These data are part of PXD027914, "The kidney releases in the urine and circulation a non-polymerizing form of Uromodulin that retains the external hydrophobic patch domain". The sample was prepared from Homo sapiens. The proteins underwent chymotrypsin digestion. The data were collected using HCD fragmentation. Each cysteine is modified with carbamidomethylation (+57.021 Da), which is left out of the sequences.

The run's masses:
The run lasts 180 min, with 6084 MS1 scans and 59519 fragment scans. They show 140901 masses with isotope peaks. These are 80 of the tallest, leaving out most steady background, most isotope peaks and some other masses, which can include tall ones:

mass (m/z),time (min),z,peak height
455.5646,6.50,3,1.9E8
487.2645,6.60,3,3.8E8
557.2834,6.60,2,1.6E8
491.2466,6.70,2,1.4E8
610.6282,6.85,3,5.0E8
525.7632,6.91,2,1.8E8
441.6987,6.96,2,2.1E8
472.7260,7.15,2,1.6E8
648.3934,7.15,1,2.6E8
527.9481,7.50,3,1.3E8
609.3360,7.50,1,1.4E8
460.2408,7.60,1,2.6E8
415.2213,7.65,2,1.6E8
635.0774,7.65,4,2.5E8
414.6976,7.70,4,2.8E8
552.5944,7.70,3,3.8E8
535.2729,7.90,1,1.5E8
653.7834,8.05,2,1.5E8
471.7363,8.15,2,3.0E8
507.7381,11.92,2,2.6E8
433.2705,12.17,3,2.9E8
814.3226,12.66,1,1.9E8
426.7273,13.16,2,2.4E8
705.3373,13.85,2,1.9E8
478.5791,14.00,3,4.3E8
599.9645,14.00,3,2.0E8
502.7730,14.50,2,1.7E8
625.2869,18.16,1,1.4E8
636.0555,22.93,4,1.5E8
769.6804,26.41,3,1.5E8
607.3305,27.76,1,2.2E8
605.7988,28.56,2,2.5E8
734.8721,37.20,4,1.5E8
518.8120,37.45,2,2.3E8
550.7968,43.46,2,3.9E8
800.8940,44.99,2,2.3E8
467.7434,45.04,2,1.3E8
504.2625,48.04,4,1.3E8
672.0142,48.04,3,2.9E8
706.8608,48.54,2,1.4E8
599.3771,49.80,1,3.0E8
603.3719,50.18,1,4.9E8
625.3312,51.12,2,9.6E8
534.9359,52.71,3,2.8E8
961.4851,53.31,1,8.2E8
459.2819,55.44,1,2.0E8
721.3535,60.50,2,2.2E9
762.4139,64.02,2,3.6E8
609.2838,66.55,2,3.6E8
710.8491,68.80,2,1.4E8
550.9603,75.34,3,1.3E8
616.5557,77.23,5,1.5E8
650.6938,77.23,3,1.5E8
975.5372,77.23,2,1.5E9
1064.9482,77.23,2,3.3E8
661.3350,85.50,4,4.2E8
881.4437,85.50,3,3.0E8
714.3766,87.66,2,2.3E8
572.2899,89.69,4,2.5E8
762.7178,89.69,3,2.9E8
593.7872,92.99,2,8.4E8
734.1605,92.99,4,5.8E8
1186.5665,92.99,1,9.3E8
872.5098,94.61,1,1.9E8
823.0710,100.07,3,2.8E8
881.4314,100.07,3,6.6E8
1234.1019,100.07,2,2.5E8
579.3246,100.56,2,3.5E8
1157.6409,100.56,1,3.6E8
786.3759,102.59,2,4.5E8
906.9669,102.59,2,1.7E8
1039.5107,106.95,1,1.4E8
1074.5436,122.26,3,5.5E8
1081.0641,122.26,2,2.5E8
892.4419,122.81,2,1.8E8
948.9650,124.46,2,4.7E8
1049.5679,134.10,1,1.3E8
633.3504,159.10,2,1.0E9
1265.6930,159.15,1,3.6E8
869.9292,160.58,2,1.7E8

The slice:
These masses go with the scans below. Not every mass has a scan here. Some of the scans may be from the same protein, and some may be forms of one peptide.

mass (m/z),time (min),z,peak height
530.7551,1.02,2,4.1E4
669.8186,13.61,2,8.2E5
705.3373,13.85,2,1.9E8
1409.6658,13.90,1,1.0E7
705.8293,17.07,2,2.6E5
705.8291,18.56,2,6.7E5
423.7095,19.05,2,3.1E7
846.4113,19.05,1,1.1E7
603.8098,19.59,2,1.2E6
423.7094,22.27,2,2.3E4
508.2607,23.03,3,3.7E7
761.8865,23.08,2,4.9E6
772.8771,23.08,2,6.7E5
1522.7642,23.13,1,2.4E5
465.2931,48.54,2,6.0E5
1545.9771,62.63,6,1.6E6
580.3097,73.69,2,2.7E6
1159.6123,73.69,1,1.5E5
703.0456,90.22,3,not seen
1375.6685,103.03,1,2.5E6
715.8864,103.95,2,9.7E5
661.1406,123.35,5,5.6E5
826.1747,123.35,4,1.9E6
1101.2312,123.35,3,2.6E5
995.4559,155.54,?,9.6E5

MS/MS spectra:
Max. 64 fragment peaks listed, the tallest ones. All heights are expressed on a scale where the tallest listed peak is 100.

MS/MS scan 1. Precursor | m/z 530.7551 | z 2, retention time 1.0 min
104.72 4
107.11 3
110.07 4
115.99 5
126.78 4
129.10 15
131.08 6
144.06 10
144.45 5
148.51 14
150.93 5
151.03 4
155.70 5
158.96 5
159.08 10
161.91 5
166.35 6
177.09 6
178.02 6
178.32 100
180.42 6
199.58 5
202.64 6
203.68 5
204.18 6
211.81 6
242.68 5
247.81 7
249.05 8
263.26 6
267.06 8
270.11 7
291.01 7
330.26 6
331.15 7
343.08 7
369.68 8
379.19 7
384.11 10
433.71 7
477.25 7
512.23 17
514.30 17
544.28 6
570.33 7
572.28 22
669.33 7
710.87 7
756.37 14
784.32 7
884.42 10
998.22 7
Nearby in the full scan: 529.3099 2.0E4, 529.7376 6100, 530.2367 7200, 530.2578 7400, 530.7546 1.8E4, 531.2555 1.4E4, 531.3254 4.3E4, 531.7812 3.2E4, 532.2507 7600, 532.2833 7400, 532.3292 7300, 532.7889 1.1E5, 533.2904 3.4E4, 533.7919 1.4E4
Hits:
1) ASRQEPSQGT	firm, 99%
Source protein: Immunoglobulin heavy constant alpha 1 (IGHA1, P01876) (or a close relative)
Ions assigned: 177.09 y2, 159.08 b2, 572.28 b5, 669.33 b6, 756.37 b7, 884.42 b8, 369.68 b7-18^2+, 433.71 b8-18^2+, 131.08 a2, 544.28 a5

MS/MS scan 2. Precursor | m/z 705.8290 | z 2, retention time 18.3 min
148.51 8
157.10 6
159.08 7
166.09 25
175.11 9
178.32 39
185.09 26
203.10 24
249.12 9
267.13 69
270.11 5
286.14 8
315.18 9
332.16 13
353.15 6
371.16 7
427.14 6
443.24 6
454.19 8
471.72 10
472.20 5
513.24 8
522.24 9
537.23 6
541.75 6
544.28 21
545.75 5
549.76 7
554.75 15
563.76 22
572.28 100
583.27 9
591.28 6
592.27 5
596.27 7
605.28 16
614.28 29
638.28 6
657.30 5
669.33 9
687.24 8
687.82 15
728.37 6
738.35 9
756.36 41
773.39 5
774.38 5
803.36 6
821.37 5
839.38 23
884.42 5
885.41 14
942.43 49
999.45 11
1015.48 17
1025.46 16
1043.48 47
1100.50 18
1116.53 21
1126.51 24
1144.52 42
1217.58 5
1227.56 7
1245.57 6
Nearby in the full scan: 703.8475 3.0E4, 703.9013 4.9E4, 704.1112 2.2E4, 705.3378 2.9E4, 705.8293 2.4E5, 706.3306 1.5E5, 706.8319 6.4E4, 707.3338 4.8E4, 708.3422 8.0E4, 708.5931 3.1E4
Compared with scan 1, the neutral mass is about 350.15 Da heavier. Recurring here: scan 1's b2, b5, b6 and b7.
Hits:
1) ASRQEPSQ[Deamidated]GTTTF	firm, 98%
Source protein: Immunoglobulin heavy constant alpha 1 (IGHA1, P01876)
Ions assigned: 166.09 y1, 267.13 y2, 839.38 y8, 159.08 b2, 315.18 b3, 443.24 b4, 572.28 b5, 669.33 b6, 756.36 b7, 885.41 b8, 942.43 b9, 471.72 b9^2+, 1043.48 b10, 522.24 b10^2+, 1144.52 b11, 1245.57 b12, 249.12 y2-18, 821.37 y8-18, 738.35 b7-18, 1025.46 b10-18, 513.24 b10-18^2+, 1126.51 b11-18, 563.76 b11-18^2+, 1227.56 b12-18, 614.28 b12-18^2+, 544.28 a5, 728.37 a7, 1015.48 a10, 1116.53 a11, 1217.58 a12, 157.10 int PS-28, 175.11 int TT-28, 185.09 int PS, 203.10 int TT, 371.16 int PSQ[Deamidated]G, 472.20 int PSQ[Deamidated]GT

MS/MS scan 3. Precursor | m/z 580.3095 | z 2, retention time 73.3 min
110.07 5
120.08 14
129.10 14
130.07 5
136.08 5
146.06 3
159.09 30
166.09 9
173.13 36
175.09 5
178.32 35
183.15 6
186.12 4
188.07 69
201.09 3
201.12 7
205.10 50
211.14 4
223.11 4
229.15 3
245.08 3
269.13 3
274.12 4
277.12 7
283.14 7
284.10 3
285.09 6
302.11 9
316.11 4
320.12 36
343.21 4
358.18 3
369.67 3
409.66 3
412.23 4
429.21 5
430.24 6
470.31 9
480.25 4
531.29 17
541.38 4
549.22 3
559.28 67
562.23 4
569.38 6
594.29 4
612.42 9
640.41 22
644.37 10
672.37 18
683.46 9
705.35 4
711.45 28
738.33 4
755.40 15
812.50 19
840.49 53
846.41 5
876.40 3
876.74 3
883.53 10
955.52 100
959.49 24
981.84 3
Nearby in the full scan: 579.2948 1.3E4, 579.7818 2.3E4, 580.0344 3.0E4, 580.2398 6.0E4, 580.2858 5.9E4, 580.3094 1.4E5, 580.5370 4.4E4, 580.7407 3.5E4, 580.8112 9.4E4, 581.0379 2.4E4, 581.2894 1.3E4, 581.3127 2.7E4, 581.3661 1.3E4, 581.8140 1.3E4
Hits:
1) SILRVAAEDW	firm, 99%
Source protein: Immunoglobulin heavy constant alpha 1 (IGHA1, P01876) (or a close relative)
Ions assigned: 205.10 y1, 320.12 y2, 846.41 y7, 959.49 y8, 480.25 y8^2+, 201.12 b2, 470.31 b4, 569.38 b5, 640.41 b6, 711.45 b7, 840.49 b8, 955.52 b9, 302.11 y2-18, 173.13 a2, 541.38 a5, 612.42 a6, 683.46 a7, 812.50 a8, 201.09 int AE, 245.08 int ED, 316.11 int AED, 159.09 immonium W

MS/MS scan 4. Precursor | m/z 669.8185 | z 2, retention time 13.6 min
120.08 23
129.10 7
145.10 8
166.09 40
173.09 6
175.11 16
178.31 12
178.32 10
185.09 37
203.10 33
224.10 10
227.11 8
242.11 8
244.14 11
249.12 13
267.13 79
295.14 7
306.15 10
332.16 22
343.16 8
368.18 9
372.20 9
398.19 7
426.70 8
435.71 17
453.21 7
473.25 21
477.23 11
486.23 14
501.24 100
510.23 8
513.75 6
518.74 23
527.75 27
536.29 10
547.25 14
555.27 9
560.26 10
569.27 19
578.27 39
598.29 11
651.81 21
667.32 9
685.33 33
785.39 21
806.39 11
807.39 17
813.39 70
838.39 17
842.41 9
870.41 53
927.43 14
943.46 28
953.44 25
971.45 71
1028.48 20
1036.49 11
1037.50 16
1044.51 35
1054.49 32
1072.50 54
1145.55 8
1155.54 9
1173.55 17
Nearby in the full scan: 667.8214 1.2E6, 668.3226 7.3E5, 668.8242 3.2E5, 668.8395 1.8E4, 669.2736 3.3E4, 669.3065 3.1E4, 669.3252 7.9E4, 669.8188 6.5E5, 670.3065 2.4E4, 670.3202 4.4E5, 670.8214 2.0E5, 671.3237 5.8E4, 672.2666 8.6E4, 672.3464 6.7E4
Against scan 2, the neutral mass is about 72.02 Da lighter. Recurring here: scan 2's y1 and y2. Moved by the same mass, divided by the ion's charge: that scan's b8 to 813.39 (b7 here), b9 to 870.41 (b8 here), b9^2+ to 435.71 (b8^2+ here), b10 to 971.45 (b9 here), b10^2+ to 486.23 (b9^2+ here).
Hits:
1) SRQEPSQGTTTF	firm, 99%
Source protein: Immunoglobulin heavy constant alpha 1 (IGHA1, P01876)
Ions assigned: 166.09 y1, 267.13 y2, 368.18 y3, 838.39 y8, 244.14 b2, 372.20 b3, 501.24 b4, 598.29 b5, 685.33 b6, 813.39 b7, 870.41 b8, 435.71 b8^2+, 971.45 b9, 486.23 b9^2+, 1072.50 b10, 1173.55 b11, 249.12 y2-18, 227.11 b2-17, 667.32 b6-18, 398.19 b7-18^2+, 426.70 b8-18^2+, 953.44 b9-18, 477.23 b9-18^2+, 1054.49 b10-18, 527.75 b10-18^2+, 1155.54 b11-18, 578.27 b11-18^2+, 473.25 a4, 785.39 a7, 842.41 a8, 943.46 a9, 1044.51 a10, 1145.55 a11, 175.11 int TT-28, 185.09 int PS, 203.10 int TT, 120.08 immonium F

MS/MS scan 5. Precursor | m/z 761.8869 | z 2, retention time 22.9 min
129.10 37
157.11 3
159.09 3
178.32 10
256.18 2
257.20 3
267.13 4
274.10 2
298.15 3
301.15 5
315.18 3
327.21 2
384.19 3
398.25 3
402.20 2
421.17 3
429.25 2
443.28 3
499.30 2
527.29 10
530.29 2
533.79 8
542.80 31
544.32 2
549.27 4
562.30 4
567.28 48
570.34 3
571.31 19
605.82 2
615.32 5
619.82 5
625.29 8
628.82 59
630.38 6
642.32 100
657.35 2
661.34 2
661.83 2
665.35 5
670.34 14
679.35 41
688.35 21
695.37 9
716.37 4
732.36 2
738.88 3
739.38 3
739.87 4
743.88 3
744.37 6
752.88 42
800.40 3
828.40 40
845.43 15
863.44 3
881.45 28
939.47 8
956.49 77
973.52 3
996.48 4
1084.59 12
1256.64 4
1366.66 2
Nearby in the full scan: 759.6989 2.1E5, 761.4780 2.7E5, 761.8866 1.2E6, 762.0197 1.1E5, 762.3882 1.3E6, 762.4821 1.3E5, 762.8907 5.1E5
Hits:
1) RVAAEDWKKGDTF	firm, 99%
Source protein: Immunoglobulin heavy constant alpha 1 (IGHA1, P01876)
Ions assigned: 267.13 y2, 567.28 y5, 695.37 y6, 881.45 y7, 996.48 y8, 1366.66 y12, 256.18 b2, 327.21 b3, 398.25 b4, 527.29 b5, 642.32 b6, 828.40 b7, 956.49 b8, 1084.59 b9, 542.80 b9^2+, 571.31 b10^2+, 1256.64 b11, 628.82 b11^2+, 679.35 b12^2+, 421.17 y4-18, 549.27 y5-18, 863.44 y7-18, 625.29 b6-17, 939.47 b8-17, 533.79 b9-18^2+, 562.30 b10-18^2+, 619.82 b11-18^2+, 670.34 b12-18^2+, 499.30 a5, 800.40 a7, 752.88 precursor-18^2+, 257.20 int KK, 274.10 int GDT, 301.15 int KGD, 315.18 int WK, 402.20 int KGDT, 429.25 int KKGD, 443.28 int WKK, 159.09 immonium W

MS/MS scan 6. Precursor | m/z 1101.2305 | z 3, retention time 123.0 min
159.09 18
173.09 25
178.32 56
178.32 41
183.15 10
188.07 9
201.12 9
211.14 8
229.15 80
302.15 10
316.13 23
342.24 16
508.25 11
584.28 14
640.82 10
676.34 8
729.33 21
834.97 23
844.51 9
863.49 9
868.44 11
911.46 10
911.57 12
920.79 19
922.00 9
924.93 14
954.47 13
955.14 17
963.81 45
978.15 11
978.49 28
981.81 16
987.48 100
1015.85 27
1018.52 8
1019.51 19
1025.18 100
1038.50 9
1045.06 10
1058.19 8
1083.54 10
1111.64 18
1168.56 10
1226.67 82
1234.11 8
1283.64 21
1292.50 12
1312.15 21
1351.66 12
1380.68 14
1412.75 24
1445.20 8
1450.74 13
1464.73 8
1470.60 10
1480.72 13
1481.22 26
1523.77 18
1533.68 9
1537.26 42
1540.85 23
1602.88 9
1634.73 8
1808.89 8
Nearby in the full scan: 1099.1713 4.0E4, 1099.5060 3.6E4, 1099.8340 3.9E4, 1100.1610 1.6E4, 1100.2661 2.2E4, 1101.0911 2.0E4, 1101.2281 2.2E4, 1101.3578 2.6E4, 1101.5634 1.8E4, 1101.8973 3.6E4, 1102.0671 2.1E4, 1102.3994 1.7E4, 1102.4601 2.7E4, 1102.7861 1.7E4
Hits:
1) AVTSILRVAAEDWKKGDTFSCMVGHEALPL	firm, 99%
Source protein: Immunoglobulin heavy constant alpha 1 (IGHA1, P01876)
Ions assigned: 229.15 y2, 342.24 y3, 1038.50 y18^2+, 911.57 b9, 1111.64 b11, 1226.67 b12, 1412.75 b13, 1540.85 b14, 834.97 b15^2+, 863.49 b16^2+, 1045.06 b19^2+, 1234.11 b22^2+, 1283.64 b23^2+, 1312.15 b24^2+, 1380.68 b25^2+, 1445.20 b26^2+, 1480.72 b27^2+, 1537.26 b28^2+, 211.14 y2-18, 159.09 immonium W, 1481.22 b27^2+ isotope

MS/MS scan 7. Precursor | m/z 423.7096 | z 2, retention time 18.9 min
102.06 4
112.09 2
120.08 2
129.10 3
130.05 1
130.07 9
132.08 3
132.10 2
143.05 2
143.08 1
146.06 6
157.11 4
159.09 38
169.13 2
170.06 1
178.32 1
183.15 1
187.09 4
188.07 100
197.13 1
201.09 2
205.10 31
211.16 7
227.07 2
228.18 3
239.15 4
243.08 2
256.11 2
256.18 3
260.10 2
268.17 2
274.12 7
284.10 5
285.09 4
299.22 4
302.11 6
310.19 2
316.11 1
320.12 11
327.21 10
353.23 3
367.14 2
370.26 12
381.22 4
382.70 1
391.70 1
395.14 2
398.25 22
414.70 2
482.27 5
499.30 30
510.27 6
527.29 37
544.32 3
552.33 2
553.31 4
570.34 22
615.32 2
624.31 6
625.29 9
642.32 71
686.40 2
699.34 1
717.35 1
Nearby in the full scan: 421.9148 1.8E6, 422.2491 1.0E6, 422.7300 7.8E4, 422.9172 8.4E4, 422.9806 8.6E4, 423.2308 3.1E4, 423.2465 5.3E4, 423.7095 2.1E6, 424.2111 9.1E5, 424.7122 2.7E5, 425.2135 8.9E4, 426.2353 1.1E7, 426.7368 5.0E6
Compared with scan 3, the neutral mass is about 313.20 Da lighter. The peaks in common include that scan's y1 and y2. Moved by the same mass: scan 3's b5 to 256.18 (b2 here), b6 to 327.21 (b3 here), b7 to 398.25 (b4 here), b8 to 527.29 (b5 here), b9 to 642.32 (b6 here).
Hits:
1) RVAAEDW	good, 95%
Source protein: Immunoglobulin heavy constant alpha 1 (IGHA1, P01876) (or a close relative)
Ions assigned: 205.10 y1, 320.12 y2, 256.18 b2, 327.21 b3, 398.25 b4, 527.29 b5, 642.32 b6, 187.09 y1-18, 302.11 y2-18, 239.15 b2-17, 310.19 b3-17, 381.22 b4-17, 510.27 b5-17, 624.31 b6-18, 625.29 b6-17, 228.18 a2, 299.22 a3, 370.26 a4, 499.30 a5, 414.70 precursor-18^2+, 143.08 int AA, 201.09 int AE, 316.11 int AED, 102.06 immonium E, 112.09 immonium R-17, 159.09 immonium W

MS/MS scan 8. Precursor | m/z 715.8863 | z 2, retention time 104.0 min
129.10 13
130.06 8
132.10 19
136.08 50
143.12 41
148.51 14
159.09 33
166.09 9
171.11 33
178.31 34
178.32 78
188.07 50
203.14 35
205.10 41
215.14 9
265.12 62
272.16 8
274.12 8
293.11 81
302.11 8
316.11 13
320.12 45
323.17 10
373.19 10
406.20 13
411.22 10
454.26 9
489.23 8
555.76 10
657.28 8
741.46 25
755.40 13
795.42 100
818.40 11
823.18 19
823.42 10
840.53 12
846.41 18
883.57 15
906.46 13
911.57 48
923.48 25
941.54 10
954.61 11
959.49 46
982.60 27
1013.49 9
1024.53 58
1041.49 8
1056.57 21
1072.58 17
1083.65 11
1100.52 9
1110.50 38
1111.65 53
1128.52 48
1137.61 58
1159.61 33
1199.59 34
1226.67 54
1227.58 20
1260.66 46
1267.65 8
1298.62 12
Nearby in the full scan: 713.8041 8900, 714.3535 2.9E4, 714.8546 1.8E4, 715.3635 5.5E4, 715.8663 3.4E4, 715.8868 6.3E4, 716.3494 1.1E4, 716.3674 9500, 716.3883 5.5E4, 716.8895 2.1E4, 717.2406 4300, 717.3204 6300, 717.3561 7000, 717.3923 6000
Relative to scan 3, the neutral mass is about 271.15 Da heavier. The peaks in common include scan 3's y1, y2, y7 and y8. Moved by the same mass: that scan's b4 to 741.46 (b7 here), b5 to 840.53 (b8 here), b6 to 911.57 (b9 here), b7 to 982.60 (b10 here), b8 to 1111.65 (b11 here).
Hits:
1) AVTSILRVAAEDW	firm, 99%
Source protein: Immunoglobulin heavy constant alpha 1 (IGHA1, P01876) (or a close relative)
Ions assigned: 205.10 y1, 320.12 y2, 846.41 y7, 959.49 y8, 1072.58 y9, 1159.61 y10, 1260.66 y11, 171.11 b2, 272.16 b3, 741.46 b7, 840.53 b8, 911.57 b9, 982.60 b10, 1111.65 b11, 1226.67 b12, 302.11 y2-18, 454.26 b5-18, 143.12 a2, 883.57 a9, 954.61 a10, 1083.65 a11, 316.11 int AED, 159.09 immonium W

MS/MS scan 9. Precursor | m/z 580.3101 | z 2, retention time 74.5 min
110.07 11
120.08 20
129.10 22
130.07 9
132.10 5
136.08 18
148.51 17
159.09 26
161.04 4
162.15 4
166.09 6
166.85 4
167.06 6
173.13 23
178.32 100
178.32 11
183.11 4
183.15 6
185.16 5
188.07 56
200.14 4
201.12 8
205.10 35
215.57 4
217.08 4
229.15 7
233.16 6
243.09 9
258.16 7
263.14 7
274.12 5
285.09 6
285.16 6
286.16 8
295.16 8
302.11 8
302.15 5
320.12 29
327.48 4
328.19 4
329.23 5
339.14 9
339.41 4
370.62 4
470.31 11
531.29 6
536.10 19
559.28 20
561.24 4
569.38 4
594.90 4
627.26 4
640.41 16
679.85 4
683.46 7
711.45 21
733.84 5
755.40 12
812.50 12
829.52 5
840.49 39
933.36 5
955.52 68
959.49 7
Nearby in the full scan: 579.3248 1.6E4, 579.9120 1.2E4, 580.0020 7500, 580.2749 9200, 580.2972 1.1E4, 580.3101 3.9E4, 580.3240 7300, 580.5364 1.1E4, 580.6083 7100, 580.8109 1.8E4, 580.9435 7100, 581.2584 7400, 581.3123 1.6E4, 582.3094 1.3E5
The same precursor as scan 3. The peaks in common include that scan's b5, b6, b7, b8, b9, y1, y2 and y8.
Hits:
1) SILRVAAEDW	firm, 99%
Source protein: Immunoglobulin heavy constant alpha 1 (IGHA1, P01876) (or a close relative)
Ions assigned: 205.10 y1, 320.12 y2, 959.49 y8, 201.12 b2, 470.31 b4, 569.38 b5, 640.41 b6, 711.45 b7, 840.49 b8, 955.52 b9, 302.11 y2-18, 183.11 b2-18, 173.13 a2, 683.46 a7, 812.50 a8, 159.09 immonium W

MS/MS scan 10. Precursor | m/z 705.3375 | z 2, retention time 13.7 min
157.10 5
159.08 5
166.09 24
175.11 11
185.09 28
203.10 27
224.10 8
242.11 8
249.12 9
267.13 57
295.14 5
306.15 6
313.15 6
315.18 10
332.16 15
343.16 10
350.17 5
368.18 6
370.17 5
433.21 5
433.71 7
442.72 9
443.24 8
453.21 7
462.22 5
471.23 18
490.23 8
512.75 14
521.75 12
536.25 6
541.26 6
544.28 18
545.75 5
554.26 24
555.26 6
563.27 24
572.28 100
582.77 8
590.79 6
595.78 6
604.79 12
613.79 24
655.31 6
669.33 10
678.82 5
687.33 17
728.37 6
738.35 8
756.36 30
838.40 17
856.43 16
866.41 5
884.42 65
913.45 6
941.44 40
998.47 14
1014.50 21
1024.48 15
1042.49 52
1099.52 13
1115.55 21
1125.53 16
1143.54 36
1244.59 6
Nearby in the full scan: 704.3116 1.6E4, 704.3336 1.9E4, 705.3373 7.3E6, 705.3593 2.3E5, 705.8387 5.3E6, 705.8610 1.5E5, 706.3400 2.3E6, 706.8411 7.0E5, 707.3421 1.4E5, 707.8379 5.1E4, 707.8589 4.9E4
Compared with scan 2, the neutral mass is about 0.98 Da lighter. The peaks in common include that scan's b2, b3, b4, b5, b6, b7, y1 and y2. Moved by the same mass, divided by the ion's charge: scan 2's b8 to 884.42, b9 to 941.44, b9^2+ to 471.23, b10 to 1042.49, b10^2+ to 521.75.
Hits:
1) ASRQEPSQGTTTF	firm, 99%
Source protein: Immunoglobulin heavy constant alpha 1 (IGHA1, P01876)
Ions assigned: 166.09 y1, 267.13 y2, 368.18 y3, 838.40 y8, 159.08 b2, 315.18 b3, 443.24 b4, 572.28 b5, 669.33 b6, 756.36 b7, 884.42 b8, 442.72 b8^2+, 941.44 b9, 471.23 b9^2+, 1042.49 b10, 521.75 b10^2+, 1143.54 b11, 1244.59 b12, 249.12 y2-18, 350.17 y3-18, 554.26 b5-18, 555.26 b5-17, 738.35 b7-18, 370.17 b7-17^2+, 866.41 b8-18, 433.71 b8-18^2+, 462.22 b9-18^2+, 1024.48 b10-18, 512.75 b10-18^2+, 1125.53 b11-18, 563.27 b11-18^2+, 613.79 b12-18^2+, 544.28 a5, 728.37 a7, 856.43 a8, 913.45 a9, 1014.50 a10, 1115.55 a11, 157.10 int PS-28, 175.11 int TT-28, 185.09 int PS, 203.10 int TT, 295.14 int PSQ-18, 313.15 int PSQ

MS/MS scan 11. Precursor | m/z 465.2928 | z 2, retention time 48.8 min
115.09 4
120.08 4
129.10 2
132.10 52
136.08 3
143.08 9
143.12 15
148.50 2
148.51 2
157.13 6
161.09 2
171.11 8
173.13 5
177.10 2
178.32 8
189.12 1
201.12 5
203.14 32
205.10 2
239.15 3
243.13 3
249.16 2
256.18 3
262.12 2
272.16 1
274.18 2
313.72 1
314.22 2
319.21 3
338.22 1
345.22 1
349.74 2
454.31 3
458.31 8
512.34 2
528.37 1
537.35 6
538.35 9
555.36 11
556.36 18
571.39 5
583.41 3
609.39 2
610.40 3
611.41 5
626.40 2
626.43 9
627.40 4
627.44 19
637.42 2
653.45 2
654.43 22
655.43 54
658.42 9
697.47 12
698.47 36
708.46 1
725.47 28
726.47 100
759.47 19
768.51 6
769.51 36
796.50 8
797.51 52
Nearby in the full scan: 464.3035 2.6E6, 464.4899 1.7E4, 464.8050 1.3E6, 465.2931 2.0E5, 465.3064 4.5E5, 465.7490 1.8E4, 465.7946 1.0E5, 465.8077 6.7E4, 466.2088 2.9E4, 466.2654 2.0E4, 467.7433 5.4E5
Against scan 8, this peptide measures about 501.19 Da lighter. The peaks in common include that scan's b2 and b3. Moved by the same mass: that scan's y7 to 345.22 (y3 here), y8 to 458.31 (y4 here), y9 to 571.39 (y5 here), y10 to 658.42 (y6 here), y11 to 759.47 (y7 here).
Hits:
1) AVTSILRVA	good, 90%
Source protein: Immunoglobulin heavy constant alpha 1 (IGHA1, P01876) (or a close relative)
Ions assigned: 189.12 y2, 345.22 y3, 458.31 y4, 571.39 y5, 658.42 y6, 759.47 y7, 171.11 b2, 272.16 b3, 143.12 a2

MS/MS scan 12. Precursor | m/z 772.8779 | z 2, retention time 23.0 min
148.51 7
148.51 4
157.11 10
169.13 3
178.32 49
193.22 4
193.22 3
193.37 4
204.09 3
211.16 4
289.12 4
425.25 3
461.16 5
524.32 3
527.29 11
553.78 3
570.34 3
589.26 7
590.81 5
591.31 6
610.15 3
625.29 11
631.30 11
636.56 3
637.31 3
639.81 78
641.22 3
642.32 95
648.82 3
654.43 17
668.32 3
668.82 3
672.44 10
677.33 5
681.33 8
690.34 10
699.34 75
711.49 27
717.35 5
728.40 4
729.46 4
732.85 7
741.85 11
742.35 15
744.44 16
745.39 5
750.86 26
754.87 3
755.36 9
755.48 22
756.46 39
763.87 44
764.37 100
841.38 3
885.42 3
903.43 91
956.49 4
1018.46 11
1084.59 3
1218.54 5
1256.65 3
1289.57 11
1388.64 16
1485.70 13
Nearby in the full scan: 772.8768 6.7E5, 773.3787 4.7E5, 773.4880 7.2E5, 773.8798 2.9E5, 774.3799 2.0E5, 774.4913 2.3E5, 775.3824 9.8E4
Compared with scan 5, this peptide measures about 21.98 Da heavier. Shared peaks include that scan's b5, b6, b8 and b9. Shifted by that mass, divided by the ion's charge: that scan's b11^2+ to 639.81, b12^2+ to 690.34, y5 to 589.26, y6 to 717.35, y7 to 903.43.
Hits:
1) RVAAEDWKKGDTF plus a sodium ion in place of a proton (+21.982 Da), site not determined	good, 90%
Source protein: Immunoglobulin heavy constant alpha 1 (IGHA1, P01876)
Ions assigned: 461.16 y4, 589.26 y5, 717.35 y6, 903.43 y7, 1018.46 y8, 1218.54 y10, 1289.57 y11, 1388.64 y12, 527.29 b5, 642.32 b6, 956.49 b8, 1084.59 b9, 639.81 b11^2+, 690.34 b12^2+, 699.34 y6-18, 885.42 y7-18, 625.29 b6-17, 631.30 b11-17^2+, 681.33 b12-18^2+, 763.87 precursor-18^2+, 764.37 precursor-17^2+

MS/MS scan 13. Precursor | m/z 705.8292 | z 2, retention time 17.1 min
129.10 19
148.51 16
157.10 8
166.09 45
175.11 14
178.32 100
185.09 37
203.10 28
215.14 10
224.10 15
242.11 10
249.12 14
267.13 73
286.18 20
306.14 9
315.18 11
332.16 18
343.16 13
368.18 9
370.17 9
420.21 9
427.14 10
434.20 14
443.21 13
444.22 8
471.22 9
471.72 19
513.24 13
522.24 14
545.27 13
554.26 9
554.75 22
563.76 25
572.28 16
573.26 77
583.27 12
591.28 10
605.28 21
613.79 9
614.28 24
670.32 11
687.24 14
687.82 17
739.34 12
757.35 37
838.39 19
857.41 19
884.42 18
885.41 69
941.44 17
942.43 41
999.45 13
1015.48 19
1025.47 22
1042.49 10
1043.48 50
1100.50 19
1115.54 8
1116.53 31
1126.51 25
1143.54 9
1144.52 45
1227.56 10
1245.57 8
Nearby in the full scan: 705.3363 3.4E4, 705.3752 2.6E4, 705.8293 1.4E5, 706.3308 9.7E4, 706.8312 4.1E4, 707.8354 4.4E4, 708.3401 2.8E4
Same precursor as scan 2. A modification may sit on another residue here, which would move the fragments between the two sites. The peaks in common include that scan's b9, b9^2+, b10, b10^2+, b11, b12, y1 and y2.
Hits:
1) ASRQ[Deamidated]EPSQGTTTF	firm, 98%
Source protein: Immunoglobulin heavy constant alpha 1 (IGHA1, P01876)
Ions assigned: 166.09 y1, 267.13 y2, 368.18 y3, 838.39 y8, 315.18 b3, 444.22 b4, 573.26 b5, 670.32 b6, 757.35 b7, 885.41 b8, 443.21 b8^2+, 942.43 b9, 471.72 b9^2+, 1043.48 b10, 522.24 b10^2+, 1144.52 b11, 1245.57 b12, 249.12 y2-18, 739.34 b7-18, 370.17 b7-18^2+, 434.20 b8-18^2+, 1025.47 b10-18, 513.24 b10-18^2+, 1126.51 b11-18, 563.76 b11-18^2+, 1227.56 b12-18, 614.28 b12-18^2+, 545.27 a5, 857.41 a8, 1015.48 a10, 1116.53 a11, 157.10 int PS-28, 175.11 int TT-28, 185.09 int PS, 203.10 int TT, 471.22 int PSQGT

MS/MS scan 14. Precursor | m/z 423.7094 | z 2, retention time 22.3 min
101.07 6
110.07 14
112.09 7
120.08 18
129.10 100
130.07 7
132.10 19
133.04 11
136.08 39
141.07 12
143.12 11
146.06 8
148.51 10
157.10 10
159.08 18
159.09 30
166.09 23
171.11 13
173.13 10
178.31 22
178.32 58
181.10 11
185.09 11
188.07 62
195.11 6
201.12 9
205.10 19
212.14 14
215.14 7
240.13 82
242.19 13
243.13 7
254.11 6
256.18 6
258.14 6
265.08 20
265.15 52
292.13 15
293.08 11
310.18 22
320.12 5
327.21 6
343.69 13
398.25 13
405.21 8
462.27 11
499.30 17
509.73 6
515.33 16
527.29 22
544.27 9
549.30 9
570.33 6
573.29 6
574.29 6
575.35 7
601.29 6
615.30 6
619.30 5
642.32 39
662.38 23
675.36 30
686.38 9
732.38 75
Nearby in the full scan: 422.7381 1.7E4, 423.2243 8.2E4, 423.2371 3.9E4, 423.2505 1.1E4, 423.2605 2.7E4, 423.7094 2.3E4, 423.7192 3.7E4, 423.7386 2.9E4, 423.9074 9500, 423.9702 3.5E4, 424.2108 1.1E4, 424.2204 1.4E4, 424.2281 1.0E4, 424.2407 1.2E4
The same precursor as scan 7, but 3 min later. Recurring here: scan 7's b2, b3, b4, b5, b6, y1 and y2.
Hits:
1) RVAAEDW	good, 90%
Source protein: Immunoglobulin heavy constant alpha 1 (IGHA1, P01876) (or a close relative)
Ions assigned: 205.10 y1, 320.12 y2, 256.18 b2, 327.21 b3, 398.25 b4, 527.29 b5, 642.32 b6, 499.30 a5, 112.09 immonium R-17, 159.09 immonium W

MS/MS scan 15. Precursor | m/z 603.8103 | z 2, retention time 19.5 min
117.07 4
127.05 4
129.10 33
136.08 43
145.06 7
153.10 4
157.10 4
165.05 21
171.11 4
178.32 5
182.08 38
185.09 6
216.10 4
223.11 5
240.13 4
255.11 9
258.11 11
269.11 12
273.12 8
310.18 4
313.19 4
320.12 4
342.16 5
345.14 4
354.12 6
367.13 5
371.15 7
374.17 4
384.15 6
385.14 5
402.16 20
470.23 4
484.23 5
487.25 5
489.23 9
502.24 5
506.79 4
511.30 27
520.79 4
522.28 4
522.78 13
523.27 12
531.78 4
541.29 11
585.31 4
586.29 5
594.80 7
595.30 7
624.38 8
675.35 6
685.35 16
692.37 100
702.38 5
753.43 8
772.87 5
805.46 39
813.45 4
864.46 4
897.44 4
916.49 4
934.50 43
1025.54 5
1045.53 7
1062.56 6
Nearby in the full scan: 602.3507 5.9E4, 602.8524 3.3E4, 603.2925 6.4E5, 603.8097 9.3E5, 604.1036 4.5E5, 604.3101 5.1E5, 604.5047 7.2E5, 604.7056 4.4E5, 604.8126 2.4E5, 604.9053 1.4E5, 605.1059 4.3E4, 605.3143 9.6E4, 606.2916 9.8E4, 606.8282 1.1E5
Hits:
1) GSQELPREKY	firm, 99%
Source protein: Immunoglobulin heavy constant alpha 1 (IGHA1, P01876) (or a close relative)
Ions assigned: 182.08 y1, 310.18 y2, 692.37 y5, 805.46 y6, 934.50 y7, 1062.56 y8, 531.78 y8^2+, 145.06 b2, 273.12 b3, 402.16 b4, 897.44 b8, 1025.54 b9, 675.35 y5-17, 916.49 y7-18, 1045.53 y8-17, 522.78 y8-18^2+, 523.27 y8-17^2+, 127.05 b2-18, 255.11 b3-18, 384.15 b4-18, 385.14 b4-17, 117.07 a2, 374.17 a4, 594.80 precursor-18^2+, 216.10 int SQ, 258.11 int QE, 345.14 int SQE, 511.30 int PREK, 136.08 immonium Y, 595.30 precursor-18^2+ isotope

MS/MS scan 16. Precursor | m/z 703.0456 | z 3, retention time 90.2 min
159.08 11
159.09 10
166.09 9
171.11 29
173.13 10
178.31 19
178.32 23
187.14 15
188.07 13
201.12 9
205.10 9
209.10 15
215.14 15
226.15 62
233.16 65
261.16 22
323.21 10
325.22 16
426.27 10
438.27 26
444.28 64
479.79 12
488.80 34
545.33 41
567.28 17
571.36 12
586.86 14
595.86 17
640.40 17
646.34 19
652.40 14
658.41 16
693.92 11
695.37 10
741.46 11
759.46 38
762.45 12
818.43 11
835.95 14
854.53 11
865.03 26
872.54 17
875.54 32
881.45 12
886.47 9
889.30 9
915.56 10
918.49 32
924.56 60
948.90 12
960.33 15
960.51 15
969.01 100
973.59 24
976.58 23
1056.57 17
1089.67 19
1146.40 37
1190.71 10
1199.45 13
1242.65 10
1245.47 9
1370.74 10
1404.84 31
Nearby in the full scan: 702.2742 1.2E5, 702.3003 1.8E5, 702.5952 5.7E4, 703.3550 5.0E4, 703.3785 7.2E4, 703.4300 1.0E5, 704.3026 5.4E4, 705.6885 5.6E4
Compared with scan 5, this peptide measures about 584.36 Da heavier. The peaks in common include that scan's y5, y6 and y7.
Hits:
1) AVTSILRVAAEDWKKGDTF	good, 90%
Source protein: Immunoglobulin heavy constant alpha 1 (IGHA1, P01876)
Ions assigned: 166.09 y1, 567.28 y5, 695.37 y6, 881.45 y7, 818.43 y14^2+, 918.49 y16^2+, 969.01 y17^2+, 646.34 y17^3+, 171.11 b2, 741.46 b7, 960.51 y17-17^2+, 159.09 immonium W

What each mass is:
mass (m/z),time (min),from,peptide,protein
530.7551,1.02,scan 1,ASRQEPSQGT,IGHA1 (or a close relative)
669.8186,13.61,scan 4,SRQEPSQGTTTF,IGHA1
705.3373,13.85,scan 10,ASRQEPSQGTTTF,IGHA1
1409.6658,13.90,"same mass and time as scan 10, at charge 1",ASRQEPSQGTTTF,IGHA1
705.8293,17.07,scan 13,ASRQ[Deamidated]EPSQGTTTF,IGHA1
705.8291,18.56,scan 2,ASRQEPSQ[Deamidated]GTTTF,IGHA1
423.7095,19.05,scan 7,RVAAEDW,IGHA1 (or a close relative)
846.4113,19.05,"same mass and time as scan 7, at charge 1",RVAAEDW,IGHA1 (or a close relative)
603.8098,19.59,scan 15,GSQELPREKY,IGHA1 (or a close relative)
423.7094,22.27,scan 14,RVAAEDW,IGHA1 (or a close relative)
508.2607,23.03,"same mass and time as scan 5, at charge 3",RVAAEDWKKGDTF,IGHA1
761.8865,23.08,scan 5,RVAAEDWKKGDTF,IGHA1
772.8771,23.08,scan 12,"RVAAEDWKKGDTF, carrying a sodium ion in place of a proton (+21.982 Da) at an undetermined site",IGHA1
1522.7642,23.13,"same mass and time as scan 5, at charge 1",RVAAEDWKKGDTF,IGHA1
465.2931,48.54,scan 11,AVTSILRVA,IGHA1 (or a close relative)
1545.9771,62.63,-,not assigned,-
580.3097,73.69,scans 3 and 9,SILRVAAEDW,IGHA1 (or a close relative)
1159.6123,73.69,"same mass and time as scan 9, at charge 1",SILRVAAEDW,IGHA1 (or a close relative)
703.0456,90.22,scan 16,AVTSILRVAAEDWKKGDTF,IGHA1
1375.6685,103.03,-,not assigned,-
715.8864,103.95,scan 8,AVTSILRVAAEDW,IGHA1 (or a close relative)
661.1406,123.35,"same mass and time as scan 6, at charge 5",AVTSILRVAAEDWKKGDTFSCMVGHEALPL,IGHA1
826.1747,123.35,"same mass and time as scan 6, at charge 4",AVTSILRVAAEDWKKGDTFSCMVGHEALPL,IGHA1
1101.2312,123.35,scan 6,AVTSILRVAAEDWKKGDTFSCMVGHEALPL,IGHA1
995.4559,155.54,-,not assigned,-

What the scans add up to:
- Scans 1, 2, 3, 4, 5, 6, 7, 8, 9, 10, 11, 12, 13, 14, 15 and 16: 11 peptides of Immunoglobulin heavy constant alpha 1 (IGHA1, P01876). These scans cover residues 267-276 and 280-322 of its 398 residues. 6 of the peptides could also come from a close relative.